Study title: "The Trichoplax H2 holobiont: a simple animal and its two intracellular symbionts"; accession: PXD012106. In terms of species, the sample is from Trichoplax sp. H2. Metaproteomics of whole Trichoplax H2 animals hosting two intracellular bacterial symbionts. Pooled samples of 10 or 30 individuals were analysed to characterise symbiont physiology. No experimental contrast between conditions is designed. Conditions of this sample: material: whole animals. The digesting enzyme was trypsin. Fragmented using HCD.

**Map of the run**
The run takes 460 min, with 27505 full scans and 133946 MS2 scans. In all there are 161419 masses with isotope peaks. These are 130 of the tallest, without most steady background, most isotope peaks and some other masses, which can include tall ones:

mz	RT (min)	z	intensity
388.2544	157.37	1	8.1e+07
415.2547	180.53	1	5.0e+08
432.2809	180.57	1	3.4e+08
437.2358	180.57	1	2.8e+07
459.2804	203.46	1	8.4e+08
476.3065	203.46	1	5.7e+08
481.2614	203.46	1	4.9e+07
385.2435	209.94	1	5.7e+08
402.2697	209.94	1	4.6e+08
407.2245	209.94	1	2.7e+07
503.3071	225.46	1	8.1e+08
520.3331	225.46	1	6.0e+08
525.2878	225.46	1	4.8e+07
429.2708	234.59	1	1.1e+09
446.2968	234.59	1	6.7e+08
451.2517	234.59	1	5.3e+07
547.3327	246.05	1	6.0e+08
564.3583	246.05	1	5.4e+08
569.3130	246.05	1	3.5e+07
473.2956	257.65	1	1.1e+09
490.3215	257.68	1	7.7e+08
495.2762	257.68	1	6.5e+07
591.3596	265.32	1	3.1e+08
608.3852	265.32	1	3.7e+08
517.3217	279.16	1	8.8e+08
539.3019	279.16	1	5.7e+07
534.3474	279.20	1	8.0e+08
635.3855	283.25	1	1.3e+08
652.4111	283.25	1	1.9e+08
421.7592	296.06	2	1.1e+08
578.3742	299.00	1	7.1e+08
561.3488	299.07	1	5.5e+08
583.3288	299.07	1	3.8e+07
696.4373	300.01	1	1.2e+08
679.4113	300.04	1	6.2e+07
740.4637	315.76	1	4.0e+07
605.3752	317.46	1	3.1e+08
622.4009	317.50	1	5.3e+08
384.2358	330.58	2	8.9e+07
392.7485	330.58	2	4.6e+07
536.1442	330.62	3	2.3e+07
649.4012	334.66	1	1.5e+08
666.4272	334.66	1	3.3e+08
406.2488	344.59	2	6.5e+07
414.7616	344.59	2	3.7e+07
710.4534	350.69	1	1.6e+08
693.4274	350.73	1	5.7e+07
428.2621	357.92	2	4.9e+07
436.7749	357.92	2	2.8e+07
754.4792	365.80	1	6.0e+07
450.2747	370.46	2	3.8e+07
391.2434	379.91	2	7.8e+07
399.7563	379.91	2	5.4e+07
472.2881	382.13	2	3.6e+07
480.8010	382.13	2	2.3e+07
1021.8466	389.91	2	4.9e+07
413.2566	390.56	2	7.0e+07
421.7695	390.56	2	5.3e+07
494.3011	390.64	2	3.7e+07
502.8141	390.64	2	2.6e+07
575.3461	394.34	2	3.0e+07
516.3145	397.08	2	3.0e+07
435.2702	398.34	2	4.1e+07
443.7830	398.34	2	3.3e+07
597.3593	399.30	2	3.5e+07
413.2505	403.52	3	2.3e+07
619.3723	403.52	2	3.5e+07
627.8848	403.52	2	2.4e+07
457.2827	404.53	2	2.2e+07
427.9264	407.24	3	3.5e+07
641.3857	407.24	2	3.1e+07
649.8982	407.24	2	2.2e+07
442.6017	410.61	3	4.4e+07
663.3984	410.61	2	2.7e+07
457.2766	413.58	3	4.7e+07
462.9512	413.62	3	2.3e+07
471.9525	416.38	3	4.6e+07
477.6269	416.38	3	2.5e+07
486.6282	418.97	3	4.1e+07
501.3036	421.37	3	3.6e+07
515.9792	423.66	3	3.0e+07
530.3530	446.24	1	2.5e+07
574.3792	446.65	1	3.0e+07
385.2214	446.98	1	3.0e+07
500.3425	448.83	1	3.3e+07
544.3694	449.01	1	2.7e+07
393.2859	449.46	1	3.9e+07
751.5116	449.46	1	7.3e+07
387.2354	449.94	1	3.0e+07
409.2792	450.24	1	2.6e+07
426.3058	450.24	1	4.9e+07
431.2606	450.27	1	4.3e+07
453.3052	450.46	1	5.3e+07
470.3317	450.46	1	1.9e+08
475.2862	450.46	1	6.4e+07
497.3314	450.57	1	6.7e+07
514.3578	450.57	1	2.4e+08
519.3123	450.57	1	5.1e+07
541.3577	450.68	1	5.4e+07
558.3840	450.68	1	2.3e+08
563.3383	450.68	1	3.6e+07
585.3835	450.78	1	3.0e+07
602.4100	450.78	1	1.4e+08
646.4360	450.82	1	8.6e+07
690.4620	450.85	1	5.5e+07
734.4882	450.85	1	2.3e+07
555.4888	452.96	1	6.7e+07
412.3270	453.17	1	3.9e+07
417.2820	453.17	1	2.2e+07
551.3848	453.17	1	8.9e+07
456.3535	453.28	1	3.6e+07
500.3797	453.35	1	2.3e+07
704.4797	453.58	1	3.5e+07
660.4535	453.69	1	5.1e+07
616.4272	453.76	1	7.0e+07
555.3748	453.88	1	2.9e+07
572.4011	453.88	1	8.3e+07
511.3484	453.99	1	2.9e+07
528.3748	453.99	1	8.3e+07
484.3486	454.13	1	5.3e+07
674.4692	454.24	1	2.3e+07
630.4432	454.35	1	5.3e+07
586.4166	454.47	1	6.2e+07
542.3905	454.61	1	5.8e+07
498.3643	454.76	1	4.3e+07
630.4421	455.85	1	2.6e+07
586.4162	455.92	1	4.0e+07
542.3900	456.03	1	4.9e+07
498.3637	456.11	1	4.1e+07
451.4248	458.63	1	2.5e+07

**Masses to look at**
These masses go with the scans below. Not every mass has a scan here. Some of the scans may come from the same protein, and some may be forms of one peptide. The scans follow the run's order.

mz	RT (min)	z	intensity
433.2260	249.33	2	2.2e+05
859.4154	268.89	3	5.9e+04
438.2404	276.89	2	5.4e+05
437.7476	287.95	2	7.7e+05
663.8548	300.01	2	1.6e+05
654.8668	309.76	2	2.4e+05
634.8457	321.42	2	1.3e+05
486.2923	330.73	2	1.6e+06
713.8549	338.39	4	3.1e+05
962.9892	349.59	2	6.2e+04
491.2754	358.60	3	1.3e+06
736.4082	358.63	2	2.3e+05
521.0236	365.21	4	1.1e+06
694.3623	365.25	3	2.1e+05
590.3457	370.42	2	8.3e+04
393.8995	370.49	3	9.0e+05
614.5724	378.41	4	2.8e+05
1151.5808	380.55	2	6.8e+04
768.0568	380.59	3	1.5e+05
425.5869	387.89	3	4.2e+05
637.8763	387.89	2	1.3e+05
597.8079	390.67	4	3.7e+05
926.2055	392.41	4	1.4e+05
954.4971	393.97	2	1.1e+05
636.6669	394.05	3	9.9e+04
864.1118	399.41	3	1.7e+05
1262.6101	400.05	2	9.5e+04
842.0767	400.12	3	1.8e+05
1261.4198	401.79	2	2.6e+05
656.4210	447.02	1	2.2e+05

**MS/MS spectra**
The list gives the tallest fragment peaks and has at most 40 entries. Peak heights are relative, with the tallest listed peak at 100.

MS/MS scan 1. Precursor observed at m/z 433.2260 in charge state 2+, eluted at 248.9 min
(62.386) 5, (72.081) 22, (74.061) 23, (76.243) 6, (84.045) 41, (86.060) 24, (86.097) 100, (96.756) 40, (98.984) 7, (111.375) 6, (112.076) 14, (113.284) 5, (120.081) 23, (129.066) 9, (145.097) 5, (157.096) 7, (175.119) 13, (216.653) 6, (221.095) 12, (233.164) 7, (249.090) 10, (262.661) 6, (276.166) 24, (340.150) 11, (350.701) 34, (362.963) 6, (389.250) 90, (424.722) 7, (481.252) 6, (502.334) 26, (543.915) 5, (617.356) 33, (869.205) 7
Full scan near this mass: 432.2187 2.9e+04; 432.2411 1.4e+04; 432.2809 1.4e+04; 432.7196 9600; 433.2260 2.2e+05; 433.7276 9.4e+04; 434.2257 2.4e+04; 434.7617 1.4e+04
Fragment assignments:
y1+ +R: 175.119
y2+ +T: 276.166
y3+ +I: 389.250
y4+ +I: 502.334
y5+ +D: 617.356
b2+ +M(ox)T: 249.090
y6-H2O++: 350.701
a2+: 221.095
immonium T: 74.061
immonium L/I: 86.097
Shortlist:
1) M(ox)TDIITR	99%

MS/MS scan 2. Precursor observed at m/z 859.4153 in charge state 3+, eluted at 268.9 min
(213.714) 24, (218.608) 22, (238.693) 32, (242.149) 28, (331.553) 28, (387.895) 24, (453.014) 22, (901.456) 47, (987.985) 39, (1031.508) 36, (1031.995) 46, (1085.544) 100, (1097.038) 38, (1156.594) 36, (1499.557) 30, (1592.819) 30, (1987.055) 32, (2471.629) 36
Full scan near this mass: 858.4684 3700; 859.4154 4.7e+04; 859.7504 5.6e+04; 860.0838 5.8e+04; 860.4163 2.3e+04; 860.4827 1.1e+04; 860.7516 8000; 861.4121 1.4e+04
Fragment assignments:
y9+: 901.456
y11+ +PS: 1085.544
y12+ +A: 1156.594
y20++: 987.985
y21++ +S: 1031.508
b3+ +VAA: 242.149
Shortlist:
1) VAAGSESGSQSTETKAPSPSPATAETK	60%

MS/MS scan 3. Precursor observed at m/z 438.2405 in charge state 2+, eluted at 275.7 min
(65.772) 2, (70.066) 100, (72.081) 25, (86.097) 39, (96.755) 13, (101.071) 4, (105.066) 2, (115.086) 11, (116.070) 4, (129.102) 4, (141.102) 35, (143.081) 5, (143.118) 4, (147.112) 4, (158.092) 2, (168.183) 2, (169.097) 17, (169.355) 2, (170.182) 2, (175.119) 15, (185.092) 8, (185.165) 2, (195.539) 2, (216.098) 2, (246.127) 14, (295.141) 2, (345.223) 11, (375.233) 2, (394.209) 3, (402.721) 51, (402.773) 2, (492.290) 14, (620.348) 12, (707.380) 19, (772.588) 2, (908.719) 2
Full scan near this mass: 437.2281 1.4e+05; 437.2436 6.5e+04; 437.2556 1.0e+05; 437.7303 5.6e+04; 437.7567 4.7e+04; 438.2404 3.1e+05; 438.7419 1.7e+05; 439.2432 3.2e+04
Fragment assignments:
y1+ +R: 175.119
y3+ +AV: 345.223
y4+ +F: 492.290
y5+ +Q: 620.348
y6+ +S: 707.380
y7++ +P: 402.721
b2+ +AP: 169.097
y1-NH3+: 158.092
y7-NH3++: 394.209
a2+: 141.102
int. PS: 185.092
int. SQ: 216.098
immonium P: 70.066
immonium V: 72.081
immonium Q: 101.071
Shortlist:
1) APSQFAVR	99%

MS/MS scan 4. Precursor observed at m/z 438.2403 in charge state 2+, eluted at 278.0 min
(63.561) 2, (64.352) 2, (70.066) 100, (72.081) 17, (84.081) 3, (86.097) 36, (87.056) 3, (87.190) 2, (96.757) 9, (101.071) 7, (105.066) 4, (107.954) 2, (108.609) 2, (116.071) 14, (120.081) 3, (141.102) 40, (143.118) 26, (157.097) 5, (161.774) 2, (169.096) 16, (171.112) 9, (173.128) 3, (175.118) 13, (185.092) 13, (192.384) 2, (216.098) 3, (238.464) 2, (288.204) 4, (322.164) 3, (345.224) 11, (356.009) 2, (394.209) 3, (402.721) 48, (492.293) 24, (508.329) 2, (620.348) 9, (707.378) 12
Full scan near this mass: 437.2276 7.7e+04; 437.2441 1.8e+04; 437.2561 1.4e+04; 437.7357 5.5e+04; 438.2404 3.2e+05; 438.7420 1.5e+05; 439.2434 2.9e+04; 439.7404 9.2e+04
Same precursor as scan 3, but 2 min later. Shared peaks include scan 3's b2+, y1+, y3+, y4+, y5+, y6+ and y7++.
Fragment assignments:
y1+ +R: 175.118
y3+ +AV: 345.224
y4+ +F: 492.293
y5+ +Q: 620.348
y6+ +S: 707.378
y7++ +P: 402.721
b2+ +AP: 169.096
y7-NH3++: 394.209
a2+: 141.102
int. AV-CO: 143.118
int. PS-CO: 157.097
int. AV: 171.112
int. PS: 185.092
int. SQ: 216.098
immonium P: 70.066
immonium V: 72.081
immonium Q: 101.071
immonium F: 120.081
Shortlist:
1) APSQFAVR	99%

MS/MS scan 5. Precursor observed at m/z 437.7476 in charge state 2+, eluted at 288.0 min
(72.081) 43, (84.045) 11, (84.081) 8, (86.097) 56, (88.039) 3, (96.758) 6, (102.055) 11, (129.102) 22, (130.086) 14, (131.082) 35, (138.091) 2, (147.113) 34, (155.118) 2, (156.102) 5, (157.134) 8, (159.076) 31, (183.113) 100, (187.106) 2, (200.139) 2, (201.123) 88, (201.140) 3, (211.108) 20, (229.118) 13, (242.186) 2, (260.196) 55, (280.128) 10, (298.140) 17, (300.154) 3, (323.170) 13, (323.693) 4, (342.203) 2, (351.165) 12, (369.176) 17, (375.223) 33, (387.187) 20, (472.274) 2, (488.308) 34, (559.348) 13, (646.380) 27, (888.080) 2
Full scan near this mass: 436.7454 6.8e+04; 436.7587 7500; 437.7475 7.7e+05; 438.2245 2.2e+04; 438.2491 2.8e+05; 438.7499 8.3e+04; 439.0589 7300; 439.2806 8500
Fragment assignments:
y1+ +K: 147.113
y2+ +L: 260.196
y3+ +D: 375.223
y4+ +I: 488.308
y5+ +A: 559.348
y6+ +S: 646.380
y6++: 323.693
b2+ +EV: 229.118
b4+ +SA: 387.187
y1-H2O+: 129.102
y1-NH3+: 130.086
y2-H2O+: 242.186
b2-H2O+: 211.108
b3-H2O+: 298.140
b4-H2O+: 369.176
a1+: 102.055
a2+: 201.123
int. SA-CO: 131.082
int. SA: 159.076
int. VS: 187.106
int. AID: 300.154
int. IDL: 342.203
immonium V: 72.081
immonium E-H2O: 84.045
immonium K-NH3: 84.081
immonium L/I: 86.097
immonium D: 88.039
Shortlist:
1) EVSAIDLK	99%

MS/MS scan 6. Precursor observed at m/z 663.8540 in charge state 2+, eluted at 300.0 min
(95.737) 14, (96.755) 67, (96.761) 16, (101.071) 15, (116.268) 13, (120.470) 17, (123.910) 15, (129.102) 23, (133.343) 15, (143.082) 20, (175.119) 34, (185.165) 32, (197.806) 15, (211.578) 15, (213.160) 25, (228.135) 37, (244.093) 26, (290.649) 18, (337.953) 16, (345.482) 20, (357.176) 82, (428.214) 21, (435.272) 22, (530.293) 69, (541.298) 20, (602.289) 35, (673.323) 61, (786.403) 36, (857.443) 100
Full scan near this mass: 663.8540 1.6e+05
Fragment assignments:
y1+ +R: 175.119
y5+: 602.289
y6+ +A: 673.323
y7+ +I: 786.403
y8+ +A: 857.443
b2+ +IN: 228.135
b3+ +E: 357.176
b5+ +LA: 541.298
int. NE: 244.093
int. NELA: 428.214
immonium Q: 101.071
Shortlist:
1) INELAIAPDSQR	99%

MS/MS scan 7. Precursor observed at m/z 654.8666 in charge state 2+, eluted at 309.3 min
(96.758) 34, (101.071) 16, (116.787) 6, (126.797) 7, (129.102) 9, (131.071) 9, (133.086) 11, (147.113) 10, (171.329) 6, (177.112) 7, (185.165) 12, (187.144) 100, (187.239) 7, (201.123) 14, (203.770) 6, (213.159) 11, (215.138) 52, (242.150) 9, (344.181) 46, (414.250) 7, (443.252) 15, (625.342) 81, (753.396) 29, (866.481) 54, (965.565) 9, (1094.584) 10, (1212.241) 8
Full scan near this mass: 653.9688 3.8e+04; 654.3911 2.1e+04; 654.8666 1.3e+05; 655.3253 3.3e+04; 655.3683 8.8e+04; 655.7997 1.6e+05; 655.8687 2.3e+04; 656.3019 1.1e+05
Fragment assignments:
y4+: 414.250
y6+ +PN: 625.342
y7+ +Q: 753.396
y8+ +L: 866.481
y9+ +V: 965.565
y10+ +E: 1094.584
b2+ +TI: 215.138
b3+ +E: 344.181
b4+ +V: 443.252
a2+: 187.144
int. VL-CO: 185.165
int. VL: 213.159
int. LQ: 242.150
immonium Q: 101.071
Shortlist:
1) TIEVLQPNPAAR	99%

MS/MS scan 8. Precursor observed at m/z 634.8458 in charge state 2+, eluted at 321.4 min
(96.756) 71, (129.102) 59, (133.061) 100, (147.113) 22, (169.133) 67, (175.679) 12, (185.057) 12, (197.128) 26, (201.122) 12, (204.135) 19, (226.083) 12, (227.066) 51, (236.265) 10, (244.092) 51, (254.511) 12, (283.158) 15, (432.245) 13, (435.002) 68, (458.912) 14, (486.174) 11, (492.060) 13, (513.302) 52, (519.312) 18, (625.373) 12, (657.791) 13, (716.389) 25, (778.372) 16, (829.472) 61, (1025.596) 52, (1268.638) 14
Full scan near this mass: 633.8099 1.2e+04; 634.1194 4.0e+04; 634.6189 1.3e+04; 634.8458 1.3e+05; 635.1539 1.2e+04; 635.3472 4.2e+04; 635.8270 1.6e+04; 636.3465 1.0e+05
Fragment assignments:
y1+ +K: 147.113
y2+ +G: 204.135
y4+ +ID: 432.245
y7+ +NAV: 716.389
y8+ +I: 829.472
y10+ +PV: 1025.596
y10++: 513.302
b2+ +DQ: 244.092
y1-H2O+: 129.102
b2-H2O+: 226.083
b2-NH3+: 227.066
Shortlist:
1) DQPVINAVIDGK	99%

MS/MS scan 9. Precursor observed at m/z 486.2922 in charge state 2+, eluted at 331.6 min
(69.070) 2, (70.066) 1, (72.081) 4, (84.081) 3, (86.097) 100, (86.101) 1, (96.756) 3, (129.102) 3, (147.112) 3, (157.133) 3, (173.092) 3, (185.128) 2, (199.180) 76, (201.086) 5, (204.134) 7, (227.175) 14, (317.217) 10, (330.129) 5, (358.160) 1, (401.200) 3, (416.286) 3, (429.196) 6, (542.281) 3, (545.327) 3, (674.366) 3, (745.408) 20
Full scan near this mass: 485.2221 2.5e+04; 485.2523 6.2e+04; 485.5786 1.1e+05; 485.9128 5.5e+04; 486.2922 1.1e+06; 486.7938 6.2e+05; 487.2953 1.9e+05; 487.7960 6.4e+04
Fragment assignments:
y1+ +K: 147.112
y2+ +G: 204.134
y3+ +L: 317.217
y4+ +V: 416.286
y5+ +E: 545.327
y6+ +E: 674.366
y7+ +A: 745.408
b2+ +LI: 227.175
y1-H2O+: 129.102
a2+: 199.180
int. IA-CO: 157.133
int. AE-CO: 173.092
int. IA: 185.128
int. AE: 201.086
int. AEE: 330.129
int. EEV: 358.160
int. AEEV: 429.196
immonium V: 72.081
immonium K-NH3: 84.081
immonium L/I: 86.097
Shortlist:
1) LIAEEVLGK	99%

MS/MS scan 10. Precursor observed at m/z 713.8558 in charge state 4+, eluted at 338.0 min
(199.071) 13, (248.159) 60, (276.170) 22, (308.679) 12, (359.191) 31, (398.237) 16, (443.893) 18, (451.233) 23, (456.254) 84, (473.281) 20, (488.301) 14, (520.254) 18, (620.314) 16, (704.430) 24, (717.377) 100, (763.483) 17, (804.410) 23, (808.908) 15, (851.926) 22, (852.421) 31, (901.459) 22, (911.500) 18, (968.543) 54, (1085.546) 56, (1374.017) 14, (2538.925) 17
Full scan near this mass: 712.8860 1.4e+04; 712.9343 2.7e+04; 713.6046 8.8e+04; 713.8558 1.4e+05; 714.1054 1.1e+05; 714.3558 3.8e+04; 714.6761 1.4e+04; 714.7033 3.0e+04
Fragment assignments:
y2+ +TK: 248.159
y7+: 717.377
y7++: 359.191
y8+ +S: 804.410
y9+ +P: 901.459
y9++: 451.233
y11+ +PS: 1085.546
y17++: 851.926
b2+ +FK: 276.170
int. TKAP: 398.237
y17++ iso1: 852.421
Shortlist:
1) FKVAAGSESGSQSTETKAPSPSPATAETK via the M+1 peak	90%

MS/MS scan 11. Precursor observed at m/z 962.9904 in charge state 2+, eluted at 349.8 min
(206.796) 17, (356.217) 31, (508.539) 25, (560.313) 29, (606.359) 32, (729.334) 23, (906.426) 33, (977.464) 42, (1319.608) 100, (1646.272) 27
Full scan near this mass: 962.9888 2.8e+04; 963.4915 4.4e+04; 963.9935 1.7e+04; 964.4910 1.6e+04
Fragment assignments:
y6+: 560.313
y10+: 906.426
y11+ +A: 977.464
y15+: 1319.608
b3+ +LLE: 356.217
b5+ +LH: 606.359
Shortlist:
1) LLELHGEGVASSGDAGSAVR	90%

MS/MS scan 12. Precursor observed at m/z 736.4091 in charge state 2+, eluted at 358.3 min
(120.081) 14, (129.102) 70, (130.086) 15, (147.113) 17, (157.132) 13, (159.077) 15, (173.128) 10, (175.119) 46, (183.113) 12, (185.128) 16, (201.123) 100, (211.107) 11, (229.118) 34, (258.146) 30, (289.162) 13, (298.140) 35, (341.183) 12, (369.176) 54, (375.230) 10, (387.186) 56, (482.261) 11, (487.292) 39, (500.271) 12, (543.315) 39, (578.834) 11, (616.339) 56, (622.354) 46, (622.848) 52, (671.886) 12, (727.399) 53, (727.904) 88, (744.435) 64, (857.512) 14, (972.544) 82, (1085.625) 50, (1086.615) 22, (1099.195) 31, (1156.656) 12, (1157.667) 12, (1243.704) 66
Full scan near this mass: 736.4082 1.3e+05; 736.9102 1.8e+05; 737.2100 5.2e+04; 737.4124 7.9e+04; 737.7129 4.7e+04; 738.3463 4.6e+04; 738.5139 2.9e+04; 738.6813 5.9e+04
Against scan 5, this peptide measures about 597.32 Da heavier. Recurring here: scan 5's b2+ and b4+. Moved by the same mass: scan 5's y1+ to 744.435 (y6+ here), y2+ to 857.512 (y7+ here), y3+ to 972.544 (y8+ here), y4+ to 1085.625 (y9+ here), y5+ to 1156.656 (y10+ here).
Fragment assignments:
y1+ +R: 175.119
y2+ +N: 289.162
y4+ +VV: 487.292
y5+ +E: 616.339
y6+ +K: 744.435
y7+ +L: 857.512
y8+ +D: 972.544
y9+ +I: 1085.625
y9++: 543.315
y10+ +A: 1156.656
y10++: 578.834
y11+ +S: 1243.704
y11++: 622.354
y12++ +V: 671.886
b2+ +EV: 229.118
b4+ +SA: 387.186
b5+ +I: 500.271
b2-H2O+: 211.107
b3-H2O+: 298.140
b4-H2O+: 369.176
b5-H2O+: 482.261
a2+: 201.123
parent-H2O++: 727.399
parent-NH3++: 727.904
int. AI-CO: 157.132
int. SA: 159.077
int. AI: 185.128
int. KE: 258.146
y10+ iso1: 1157.667
Shortlist:
1) EVSAIDLKEVVNR	99%

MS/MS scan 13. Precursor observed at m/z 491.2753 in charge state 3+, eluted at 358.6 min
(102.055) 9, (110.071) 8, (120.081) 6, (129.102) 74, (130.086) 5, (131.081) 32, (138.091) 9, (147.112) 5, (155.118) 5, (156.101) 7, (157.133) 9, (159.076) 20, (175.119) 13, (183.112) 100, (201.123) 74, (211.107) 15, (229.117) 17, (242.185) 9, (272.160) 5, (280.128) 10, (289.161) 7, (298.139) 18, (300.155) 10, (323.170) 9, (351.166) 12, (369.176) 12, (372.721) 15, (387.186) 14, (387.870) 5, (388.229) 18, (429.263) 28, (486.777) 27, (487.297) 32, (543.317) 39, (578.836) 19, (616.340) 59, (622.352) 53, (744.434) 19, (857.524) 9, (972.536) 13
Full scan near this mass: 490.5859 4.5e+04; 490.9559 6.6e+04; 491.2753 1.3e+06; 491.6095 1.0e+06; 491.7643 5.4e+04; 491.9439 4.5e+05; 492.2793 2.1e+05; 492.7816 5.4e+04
The same neutral mass as scan 12, at another charge and at about the same time. The peaks in common include that scan's y4+, y5+, y6+, y7+, y8+, y9++, y10++ and y11++.
Fragment assignments:
y1+ +R: 175.119
y2+ +N: 289.161
y3+ +V: 388.229
y4+ +V: 487.297
y5+ +E: 616.340
y6+ +K: 744.434
y6++: 372.721
y7+ +L: 857.524
y7++: 429.263
y8+ +D: 972.536
y8++: 486.777
y9++ +I: 543.317
y10++ +A: 578.836
y11++ +S: 622.352
b2+ +EV: 229.117
b4+ +SA: 387.186
b2-H2O+: 211.107
b3-H2O+: 298.139
b4-H2O+: 369.176
a1+: 102.055
a2+: 201.123
int. SA-CO: 131.081
int. SA: 159.076
int. LK: 242.185
int. SAI: 272.160
int. AID: 300.155
Shortlist:
1) EVSAIDLKEVVNR	99%

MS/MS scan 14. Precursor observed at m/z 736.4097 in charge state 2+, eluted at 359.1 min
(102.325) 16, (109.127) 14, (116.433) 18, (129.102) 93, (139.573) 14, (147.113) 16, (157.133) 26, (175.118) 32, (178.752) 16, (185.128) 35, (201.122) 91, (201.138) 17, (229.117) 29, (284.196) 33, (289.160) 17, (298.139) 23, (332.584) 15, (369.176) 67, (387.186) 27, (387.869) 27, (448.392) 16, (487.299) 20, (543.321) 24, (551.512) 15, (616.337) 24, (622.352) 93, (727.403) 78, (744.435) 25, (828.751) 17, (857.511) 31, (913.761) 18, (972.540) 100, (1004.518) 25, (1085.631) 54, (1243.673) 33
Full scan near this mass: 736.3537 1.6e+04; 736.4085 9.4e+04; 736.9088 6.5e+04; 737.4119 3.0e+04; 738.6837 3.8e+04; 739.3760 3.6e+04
The same neutral mass as scan 13, in a different charge state. Recurring here: scan 13's y2+, y4+, y5+, y6+, y7+, y8+, y9++ and y11++.
Fragment assignments:
y1+ +R: 175.118
y2+ +N: 289.160
y4+ +VV: 487.299
y5+ +E: 616.337
y6+ +K: 744.435
y7+ +L: 857.511
y8+ +D: 972.540
y9+ +I: 1085.631
y9++: 543.321
y11++ +SA: 622.352
b2+ +EV: 229.117
b4+ +SA: 387.186
b3-H2O+: 298.139
b4-H2O+: 369.176
a2+: 201.122
parent-H2O++: 727.403
int. AI-CO: 157.133
int. AI: 185.128
Shortlist:
1) EVSAIDLKEVVNR	99%

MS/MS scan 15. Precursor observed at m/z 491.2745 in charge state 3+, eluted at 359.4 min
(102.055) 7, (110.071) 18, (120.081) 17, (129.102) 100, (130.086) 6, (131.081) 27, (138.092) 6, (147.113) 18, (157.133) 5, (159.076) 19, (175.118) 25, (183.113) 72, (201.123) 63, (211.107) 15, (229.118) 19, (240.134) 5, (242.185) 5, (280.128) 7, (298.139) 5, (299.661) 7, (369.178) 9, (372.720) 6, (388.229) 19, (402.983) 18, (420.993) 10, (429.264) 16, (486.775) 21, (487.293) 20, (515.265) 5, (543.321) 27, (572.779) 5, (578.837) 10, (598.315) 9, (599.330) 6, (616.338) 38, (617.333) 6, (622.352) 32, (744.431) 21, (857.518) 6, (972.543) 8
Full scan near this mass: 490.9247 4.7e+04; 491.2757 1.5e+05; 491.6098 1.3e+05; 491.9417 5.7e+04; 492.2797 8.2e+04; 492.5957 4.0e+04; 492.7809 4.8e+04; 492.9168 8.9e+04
The same neutral mass as scan 12, in a different charge state. Shared peaks include that scan's y4+, y5+, y6+, y7+, y8+, y9++, y10++ and y11++.
Fragment assignments:
y1+ +R: 175.118
y3+ +VN: 388.229
y4+ +V: 487.293
y5+ +E: 616.338
y6+ +K: 744.431
y6++: 372.720
y7+ +L: 857.518
y7++: 429.264
y8+ +D: 972.543
y8++: 486.775
y9++ +I: 543.321
y10++ +A: 578.837
y11++ +S: 622.352
b2+ +EV: 229.118
b2-H2O+: 211.107
b3-H2O+: 298.139
b4-H2O+: 369.178
a1+: 102.055
a2+: 201.123
int. SA-CO: 131.081
int. SA: 159.076
int. LK: 242.185
Shortlist:
1) EVSAIDLKEVVNR	99%

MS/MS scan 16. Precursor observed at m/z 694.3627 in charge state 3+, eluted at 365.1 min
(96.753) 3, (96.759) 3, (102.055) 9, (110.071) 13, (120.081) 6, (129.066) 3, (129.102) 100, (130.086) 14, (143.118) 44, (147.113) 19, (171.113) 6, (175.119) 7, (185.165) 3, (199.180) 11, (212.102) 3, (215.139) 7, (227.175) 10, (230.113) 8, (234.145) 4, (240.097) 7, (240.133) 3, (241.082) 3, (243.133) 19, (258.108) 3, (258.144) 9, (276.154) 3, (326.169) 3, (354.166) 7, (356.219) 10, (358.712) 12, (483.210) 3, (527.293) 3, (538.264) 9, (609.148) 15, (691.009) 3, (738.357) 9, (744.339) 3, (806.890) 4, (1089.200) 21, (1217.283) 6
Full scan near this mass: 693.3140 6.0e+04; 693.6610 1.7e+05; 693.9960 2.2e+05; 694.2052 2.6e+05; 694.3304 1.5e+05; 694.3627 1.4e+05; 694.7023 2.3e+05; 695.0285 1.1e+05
Fragment assignments:
y1+ +R: 175.119
y7++: 358.712
y16++: 738.357
y17++ +H: 806.890
b2+ +LL: 227.175
b3+ +E: 356.219
a2+: 199.180
immonium E: 102.055
immonium H: 110.071
Shortlist:
1) LLELHGEGVASSGDAGSAVRR	90%

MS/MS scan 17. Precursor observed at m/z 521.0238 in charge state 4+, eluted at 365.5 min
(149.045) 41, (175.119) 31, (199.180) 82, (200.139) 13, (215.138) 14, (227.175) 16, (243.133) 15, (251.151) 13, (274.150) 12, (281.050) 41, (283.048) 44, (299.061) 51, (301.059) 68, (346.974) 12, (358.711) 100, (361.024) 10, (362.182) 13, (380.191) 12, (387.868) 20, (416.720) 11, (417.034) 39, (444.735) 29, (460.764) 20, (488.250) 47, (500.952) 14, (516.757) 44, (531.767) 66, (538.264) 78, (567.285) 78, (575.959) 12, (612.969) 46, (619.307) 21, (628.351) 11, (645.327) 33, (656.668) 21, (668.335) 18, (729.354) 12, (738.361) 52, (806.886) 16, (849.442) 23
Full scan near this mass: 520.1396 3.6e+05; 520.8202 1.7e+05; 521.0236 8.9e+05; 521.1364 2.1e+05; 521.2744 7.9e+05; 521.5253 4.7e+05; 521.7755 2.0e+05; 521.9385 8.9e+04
Same neutral mass as scan 16, in a different charge state and at about the same time. The peaks in common include that scan's b2+, y1+, y7++, y16++ and y17++.
Fragment assignments:
y1+ +R: 175.119
y7++: 358.711
y9++ +GD: 444.735
y10++ +S: 488.250
y11++ +S: 531.767
y12++ +A: 567.285
y14++ +GV: 645.327
y16++ +GE: 738.361
y17++ +H: 806.886
y17+++: 538.264
y18+++ +L: 575.959
y20+++ +LE: 656.668
b2+ +LL: 227.175
b8+: 849.442
y6-NH3+: 628.351
y16-H2O++: 729.354
a2+: 199.180
int. LE-CO: 215.138
int. LE: 243.133
int. LH: 251.151
int. ELH-H2O: 362.182
int. ELH: 380.191
Shortlist:
1) LLELHGEGVASSGDAGSAVRR	99%

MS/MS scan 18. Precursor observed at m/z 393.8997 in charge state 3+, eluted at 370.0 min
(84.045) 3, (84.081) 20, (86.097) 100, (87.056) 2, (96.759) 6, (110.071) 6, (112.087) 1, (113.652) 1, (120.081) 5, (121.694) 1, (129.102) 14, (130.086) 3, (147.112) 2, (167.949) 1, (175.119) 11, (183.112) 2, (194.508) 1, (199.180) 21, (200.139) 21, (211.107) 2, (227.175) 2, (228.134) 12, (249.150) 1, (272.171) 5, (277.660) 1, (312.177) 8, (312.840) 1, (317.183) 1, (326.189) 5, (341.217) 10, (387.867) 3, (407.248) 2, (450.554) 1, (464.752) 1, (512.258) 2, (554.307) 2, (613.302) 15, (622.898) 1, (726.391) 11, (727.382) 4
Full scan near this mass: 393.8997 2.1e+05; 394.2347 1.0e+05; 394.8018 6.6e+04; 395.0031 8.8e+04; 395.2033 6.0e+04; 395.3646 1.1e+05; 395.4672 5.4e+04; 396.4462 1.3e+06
Fragment assignments:
y1+ +R: 175.119
y2+ +H: 312.177
y4+ +AE: 512.258
y5+ +T: 613.302
y6+ +L: 726.391
b2+ +II: 227.175
b3+ +N: 341.217
a2+: 199.180
int. IN-CO: 200.139
int. IN: 228.134
immonium E-H2O: 84.045
immonium L/I: 86.097
immonium N: 87.056
immonium H: 110.071
immonium R-NH3: 112.087
Shortlist:
1) IINLLTAEHR	99%

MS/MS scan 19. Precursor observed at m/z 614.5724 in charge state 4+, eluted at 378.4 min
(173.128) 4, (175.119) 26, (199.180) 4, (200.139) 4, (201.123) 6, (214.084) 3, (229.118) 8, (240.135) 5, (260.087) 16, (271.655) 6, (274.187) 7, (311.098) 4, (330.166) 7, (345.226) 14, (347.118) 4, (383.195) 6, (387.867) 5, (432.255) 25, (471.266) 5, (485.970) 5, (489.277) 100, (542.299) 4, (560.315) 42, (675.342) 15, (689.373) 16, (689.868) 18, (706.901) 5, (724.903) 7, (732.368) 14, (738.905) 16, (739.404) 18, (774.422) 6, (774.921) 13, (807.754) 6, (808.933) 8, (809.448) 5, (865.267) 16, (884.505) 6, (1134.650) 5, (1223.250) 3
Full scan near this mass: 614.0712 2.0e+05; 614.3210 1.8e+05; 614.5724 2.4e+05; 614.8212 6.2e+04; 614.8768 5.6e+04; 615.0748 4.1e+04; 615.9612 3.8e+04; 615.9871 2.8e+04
Fragment assignments:
y1+ +R: 175.119
y2+ +V: 274.187
y3+ +A: 345.226
y4+ +S: 432.255
y5+ +G: 489.277
y6+ +A: 560.315
y7+ +D: 675.342
y8+ +G: 732.368
b2+ +LD: 229.118
b3+ +T: 330.166
b8+: 884.505
b10+ +LH: 1134.650
b13++ +GEG: 689.373
b14++ +V: 738.905
b15++ +A: 774.422
y5-H2O+: 471.266
y6-H2O+: 542.299
y6-H2O++: 271.655
b4-H2O+: 383.195
b16-H2O++: 808.933
a2+: 201.123
int. AK: 200.139
int. SGD: 260.087
int. SSGD: 347.118
b14++ iso1: 739.404
b15++ iso1: 774.921
Shortlist:
1) LDTAKLLELHGEGVASSGDAGSAVR via the M+2 peak	99%

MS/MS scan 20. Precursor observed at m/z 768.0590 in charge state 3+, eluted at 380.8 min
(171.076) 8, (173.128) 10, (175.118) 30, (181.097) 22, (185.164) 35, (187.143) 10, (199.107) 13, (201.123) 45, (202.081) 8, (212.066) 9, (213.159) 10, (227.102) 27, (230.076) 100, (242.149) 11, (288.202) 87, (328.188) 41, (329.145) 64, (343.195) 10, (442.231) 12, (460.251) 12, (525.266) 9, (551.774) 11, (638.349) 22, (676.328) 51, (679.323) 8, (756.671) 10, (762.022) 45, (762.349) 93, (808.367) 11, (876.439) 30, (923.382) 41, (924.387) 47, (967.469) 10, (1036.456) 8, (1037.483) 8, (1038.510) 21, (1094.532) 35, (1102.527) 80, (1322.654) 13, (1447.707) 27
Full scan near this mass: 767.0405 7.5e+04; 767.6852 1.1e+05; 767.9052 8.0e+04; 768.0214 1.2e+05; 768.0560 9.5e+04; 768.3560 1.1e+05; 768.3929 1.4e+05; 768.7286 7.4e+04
Fragment assignments:
y1+ +R: 175.118
y2+ +I: 288.202
y4+ +GD: 460.251
y6+ +SE: 676.328
y8+ +SI: 876.439
y10+ +PE: 1102.527
y10++: 551.774
y13+ +PTF: 1447.707
b2+ +DN: 230.076
b3+ +V: 329.145
b4+ +I: 442.231
b2-H2O+: 212.066
b5-H2O+: 525.266
b6-H2O+: 638.349
a2+: 202.081
int. SI-CO: 173.128
int. PT-H2O: 181.097
int. VI-CO: 185.164
int. PT: 199.107
int. SI: 201.123
int. VI: 213.159
int. PE: 227.102
int. IQ: 242.149
int. TIQ: 343.195
Shortlist:
1) DNVITIQAPTFPESISEGDIR	99%

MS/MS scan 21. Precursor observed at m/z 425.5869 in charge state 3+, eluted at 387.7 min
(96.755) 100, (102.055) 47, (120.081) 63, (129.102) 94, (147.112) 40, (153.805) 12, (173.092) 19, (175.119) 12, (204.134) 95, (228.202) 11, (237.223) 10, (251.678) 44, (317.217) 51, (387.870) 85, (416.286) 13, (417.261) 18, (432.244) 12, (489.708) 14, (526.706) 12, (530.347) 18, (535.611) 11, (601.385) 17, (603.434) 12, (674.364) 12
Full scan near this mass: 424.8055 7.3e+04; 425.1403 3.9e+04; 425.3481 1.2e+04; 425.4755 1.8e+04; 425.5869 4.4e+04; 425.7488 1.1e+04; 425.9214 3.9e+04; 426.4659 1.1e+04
Compared with scan 9, this peptide measures about 303.17 Da heavier. Shared peaks include scan 9's y1+, y2+, y3+, y4+ and y6+. Shifted by that mass: scan 9's b2+ to 530.347 (b4+ here).
Fragment assignments:
y1+ +K: 147.112
y2+ +G: 204.134
y3+ +L: 317.217
y4+ +V: 416.286
y6+ +EE: 674.364
b3+ +FRL: 417.261
b4+ +I: 530.347
b5+ +A: 601.385
y1-H2O+: 129.102
immonium E: 102.055
immonium F: 120.081
Shortlist:
1) FRLIAEEVLGK	99%

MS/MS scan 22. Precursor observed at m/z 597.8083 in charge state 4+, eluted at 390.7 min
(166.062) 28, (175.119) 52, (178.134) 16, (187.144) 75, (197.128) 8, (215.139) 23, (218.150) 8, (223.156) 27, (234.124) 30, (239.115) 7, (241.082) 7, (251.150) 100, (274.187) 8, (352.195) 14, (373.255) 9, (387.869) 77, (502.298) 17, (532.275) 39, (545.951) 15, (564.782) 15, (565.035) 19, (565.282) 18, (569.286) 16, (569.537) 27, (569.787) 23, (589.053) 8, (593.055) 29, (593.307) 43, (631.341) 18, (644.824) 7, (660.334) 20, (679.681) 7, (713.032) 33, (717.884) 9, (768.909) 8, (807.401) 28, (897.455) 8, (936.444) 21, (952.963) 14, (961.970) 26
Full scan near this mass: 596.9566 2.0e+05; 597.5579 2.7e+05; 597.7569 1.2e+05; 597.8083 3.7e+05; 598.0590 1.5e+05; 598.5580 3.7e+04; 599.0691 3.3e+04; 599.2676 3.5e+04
Fragment assignments:
y1+ +R: 175.119
y4+ +ELD: 532.275
y5+ +Q: 660.334
y6+ +F: 807.401
y7+ +E: 936.444
y11++: 717.884
y14++ +EET: 897.455
y15++ +E: 961.970
y17+++ +TL: 713.032
y18++++ +H: 569.286
b2+ +LH: 251.150
b3+ +T: 352.195
y10-H2O++: 644.824
y15-H2O++: 952.963
a2+: 223.156
parent-H2O++++: 593.055
parent-NH3++++: 593.307
int. TL-CO: 187.144
int. TL-H2O: 197.128
int. TL: 215.139
int. HT: 239.115
y18++++ iso1: 569.537
y18++++ iso2: 569.787
Shortlist:
1) LHTLEEETKELKEFQELDR via the M+1 peak	99%

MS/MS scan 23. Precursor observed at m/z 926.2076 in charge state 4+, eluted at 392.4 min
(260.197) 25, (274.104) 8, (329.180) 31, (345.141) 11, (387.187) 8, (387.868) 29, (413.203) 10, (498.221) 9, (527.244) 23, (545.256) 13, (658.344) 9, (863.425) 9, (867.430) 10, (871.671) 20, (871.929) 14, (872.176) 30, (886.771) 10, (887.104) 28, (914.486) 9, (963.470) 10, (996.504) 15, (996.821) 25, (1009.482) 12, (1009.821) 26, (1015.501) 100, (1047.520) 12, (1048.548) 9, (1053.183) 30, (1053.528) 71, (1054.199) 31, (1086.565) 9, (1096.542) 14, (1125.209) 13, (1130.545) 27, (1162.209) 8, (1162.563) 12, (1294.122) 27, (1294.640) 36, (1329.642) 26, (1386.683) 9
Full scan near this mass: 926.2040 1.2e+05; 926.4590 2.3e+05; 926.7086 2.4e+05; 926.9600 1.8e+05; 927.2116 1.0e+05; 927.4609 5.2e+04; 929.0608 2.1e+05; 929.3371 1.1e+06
Fragment assignments:
y2+ +LK: 260.197
y9+: 1086.565
y15++: 914.486
y22++: 1294.122
y23++ +A: 1329.642
y23+++: 886.771
y26+++ +TDL: 996.504
y27+++ +G: 1015.501
y28+++ +I: 1053.183
y30+++ +SE: 1125.209
b3+ +SLQ: 329.180
b5+ +SE: 545.256
b6+ +I: 658.344
y16-NH3++: 963.470
b5-H2O+: 527.244
int. GTD: 274.104
int. QSE: 345.141
int. SEIG: 387.187
y23+++ iso1: 887.104
Shortlist:
1) SLQSEIGTDLASQLSDNDRQEAEKLNNEVQELK	90%

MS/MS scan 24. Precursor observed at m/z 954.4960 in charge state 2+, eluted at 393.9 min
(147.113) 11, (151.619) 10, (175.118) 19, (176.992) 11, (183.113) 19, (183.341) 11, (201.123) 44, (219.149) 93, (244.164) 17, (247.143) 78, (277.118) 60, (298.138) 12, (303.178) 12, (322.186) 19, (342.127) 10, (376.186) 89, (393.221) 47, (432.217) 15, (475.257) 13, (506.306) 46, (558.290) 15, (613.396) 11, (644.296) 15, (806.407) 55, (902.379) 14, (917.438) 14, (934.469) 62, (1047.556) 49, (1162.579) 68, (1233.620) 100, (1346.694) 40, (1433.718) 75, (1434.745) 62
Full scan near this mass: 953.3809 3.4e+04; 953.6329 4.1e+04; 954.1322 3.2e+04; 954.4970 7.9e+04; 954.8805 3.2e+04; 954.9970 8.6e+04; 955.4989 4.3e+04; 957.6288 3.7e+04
Fragment assignments:
y1+ +R: 175.118
y2+ +F: 322.186
y3+ +A: 393.221
y4+ +I: 506.306
y7+ +NGE: 806.407
y8+ +Q: 934.469
y9+ +L: 1047.556
y10+ +D: 1162.579
y11+ +A: 1233.620
y12+ +L: 1346.694
y13+ +S: 1433.718
b2+ +VF: 247.143
b3+ +E: 376.186
b4+ +V: 475.257
y8-NH3+: 917.438
a2+: 219.149
int. SL-H2O: 183.113
int. SL: 201.123
int. FE: 277.118
Shortlist:
1) VFEVSLADLQNGEIAFR	99%

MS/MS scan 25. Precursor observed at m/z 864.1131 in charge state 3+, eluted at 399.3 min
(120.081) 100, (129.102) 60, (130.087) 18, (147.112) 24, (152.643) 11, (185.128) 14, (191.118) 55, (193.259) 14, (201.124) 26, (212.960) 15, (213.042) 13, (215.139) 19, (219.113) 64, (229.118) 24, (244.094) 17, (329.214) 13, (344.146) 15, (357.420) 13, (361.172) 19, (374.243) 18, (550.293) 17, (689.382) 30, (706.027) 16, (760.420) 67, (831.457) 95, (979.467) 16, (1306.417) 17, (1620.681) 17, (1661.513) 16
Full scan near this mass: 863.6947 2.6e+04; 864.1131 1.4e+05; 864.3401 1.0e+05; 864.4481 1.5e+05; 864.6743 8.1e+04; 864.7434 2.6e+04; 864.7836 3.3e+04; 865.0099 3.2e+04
Fragment assignments:
y1+ +K: 147.112
y3+ +NI: 374.243
y6+ +SVE: 689.382
y7+ +A: 760.420
y8+ +A: 831.457
b2+ +LD: 229.118
b3+ +D: 344.146
y1-H2O+: 129.102
y1-NH3+: 130.087
a2+: 201.124
int. AL: 185.128
int. DQ: 244.094
immonium F: 120.081
Shortlist:
1) LDDQFLELEKQTDALAASVENIK	90%

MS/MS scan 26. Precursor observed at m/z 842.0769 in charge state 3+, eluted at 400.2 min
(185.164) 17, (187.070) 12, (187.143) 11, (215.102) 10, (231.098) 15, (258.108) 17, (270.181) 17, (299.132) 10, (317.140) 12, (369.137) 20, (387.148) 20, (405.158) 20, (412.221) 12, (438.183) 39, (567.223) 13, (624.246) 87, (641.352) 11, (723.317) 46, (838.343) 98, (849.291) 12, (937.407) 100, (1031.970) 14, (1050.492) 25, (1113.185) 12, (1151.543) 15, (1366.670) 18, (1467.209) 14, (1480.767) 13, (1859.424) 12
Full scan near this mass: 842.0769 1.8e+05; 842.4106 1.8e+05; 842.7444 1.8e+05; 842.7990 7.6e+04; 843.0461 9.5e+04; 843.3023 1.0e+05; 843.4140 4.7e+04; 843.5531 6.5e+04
Fragment assignments:
y3+ +C(cam)MK: 438.183
y4+ +E: 567.223
y5+ +G: 624.246
y6+ +V: 723.317
y7+ +D: 838.343
y8+ +V: 937.407
y9+ +L: 1050.492
y10+ +T: 1151.543
b4+: 405.158
b3-H2O+: 258.108
b4-H2O+: 387.148
int. GE: 187.070
int. VD: 215.102
int. TE: 231.098
Shortlist:
1) SSTELGEDLILSQTLVDVGEC(cam)MK	90%

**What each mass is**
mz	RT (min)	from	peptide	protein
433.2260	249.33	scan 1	M(ox)TDIITR	TRIADDRAFT_36460
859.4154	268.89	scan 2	VAAGSESGSQSTETKAPSPSPATAETK (uncertain)	Dihydrolipoyllysine-residue succinyltransferase component of 2-oxoglutarate dehydrogenase complex, mitochondrial (B3SAI2), if the peptide is right
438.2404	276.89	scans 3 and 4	APSQFAVR	TRIADDRAFT_36460
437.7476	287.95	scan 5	EVSAIDLK	TRIADDRAFT_36460
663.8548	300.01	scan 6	INELAIAPDSQR	Structural maintenance of chromosomes protein 3 (B3S903)
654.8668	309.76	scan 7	TIEVLQPNPAAR	Endophilin-A (B3RRQ8)
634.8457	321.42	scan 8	DQPVINAVIDGK	Dihydrolipoyllysine-residue succinyltransferase component of 2-oxoglutarate dehydrogenase complex, mitochondrial (B3SAI2)
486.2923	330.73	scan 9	LIAEEVLGK	TRIADDRAFT_36460
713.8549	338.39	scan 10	FKVAAGSESGSQSTETKAPSPSPATAETK via the M+1 peak	Dihydrolipoyllysine-residue succinyltransferase component of 2-oxoglutarate dehydrogenase complex, mitochondrial (B3SAI2)
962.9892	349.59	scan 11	LLELHGEGVASSGDAGSAVR	TRIADDRAFT_36460
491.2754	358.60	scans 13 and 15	EVSAIDLKEVVNR	TRIADDRAFT_36460
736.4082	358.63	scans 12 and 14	EVSAIDLKEVVNR	TRIADDRAFT_36460
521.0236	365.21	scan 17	LLELHGEGVASSGDAGSAVRR	TRIADDRAFT_36460
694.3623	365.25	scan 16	LLELHGEGVASSGDAGSAVRR	TRIADDRAFT_36460
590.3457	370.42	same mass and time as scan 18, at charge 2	IINLLTAEHR	glutathione transferase (B3S535)
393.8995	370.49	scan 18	IINLLTAEHR	glutathione transferase (B3S535)
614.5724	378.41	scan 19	LDTAKLLELHGEGVASSGDAGSAVR via the M+2 peak	TRIADDRAFT_36460
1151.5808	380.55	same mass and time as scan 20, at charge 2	DNVITIQAPTFPESISEGDIR	Dihydrolipoyllysine-residue succinyltransferase component of 2-oxoglutarate dehydrogenase complex, mitochondrial (B3SAI2)
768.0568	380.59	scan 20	DNVITIQAPTFPESISEGDIR	Dihydrolipoyllysine-residue succinyltransferase component of 2-oxoglutarate dehydrogenase complex, mitochondrial (B3SAI2)
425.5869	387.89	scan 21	FRLIAEEVLGK	TRIADDRAFT_36460
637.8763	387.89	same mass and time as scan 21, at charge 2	FRLIAEEVLGK	TRIADDRAFT_36460
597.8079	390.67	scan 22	LHTLEEETKELKEFQELDR via the M+1 peak	Structural maintenance of chromosomes protein 3 (B3S903)
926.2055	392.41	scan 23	SLQSEIGTDLASQLSDNDRQEAEKLNNEVQELK	Structural maintenance of chromosomes protein 3 (B3S903)
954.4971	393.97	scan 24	VFEVSLADLQNGEIAFR	TRIADDRAFT_36460
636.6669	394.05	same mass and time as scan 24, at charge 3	VFEVSLADLQNGEIAFR	TRIADDRAFT_36460
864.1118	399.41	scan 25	LDDQFLELEKQTDALAASVENIK	Endophilin-A (B3RRQ8)
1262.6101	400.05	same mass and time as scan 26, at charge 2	SSTELGEDLILSQTLVDVGEC(cam)MK	Endophilin-A (B3RRQ8)
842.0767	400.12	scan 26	SSTELGEDLILSQTLVDVGEC(cam)MK	Endophilin-A (B3RRQ8)
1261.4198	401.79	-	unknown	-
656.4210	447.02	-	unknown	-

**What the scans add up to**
- Scans 1, 3, 4, 5, 9, 11, 12, 13, 14, 15, 16, 17, 19, 21 and 24: 10 peptides of Small ribosomal subunit protein eS1 (TRIADDRAFT_36460, B3S6Y0, Trichoplax adhaerens). These scans cover residues 34-41, 65-81, 83-93, 167-186 and 222-247 of its 258 residues.
- Scans 6, 22 and 23: 3 peptides of Structural maintenance of chromosomes protein 3 (TRIADDRAFT_64300, B3S903, Trichoplax adhaerens). These scans cover residues 131-142, 187-205 and 609-641 of its 1038 residues.
- Scans 7, 25 and 26: 3 peptides of Endophilin-A (TRIADDRAFT_22026, B3RRQ8, Trichoplax adhaerens). These scans cover residues 29-51, 54-65 and 100-122 of its 364 residues.
- Scans 8, 10 and 20: 3 peptides of Dihydrolipoyllysine-residue succinyltransferase component of 2-oxoglutarate dehydrogenase complex, mitochondrial (TRIADDRAFT_61268, B3SAI2, Trichoplax adhaerens). These scans cover residues 5-25, 80-108 and 243-254 of its 405 residues. Scan 2 may belong here too.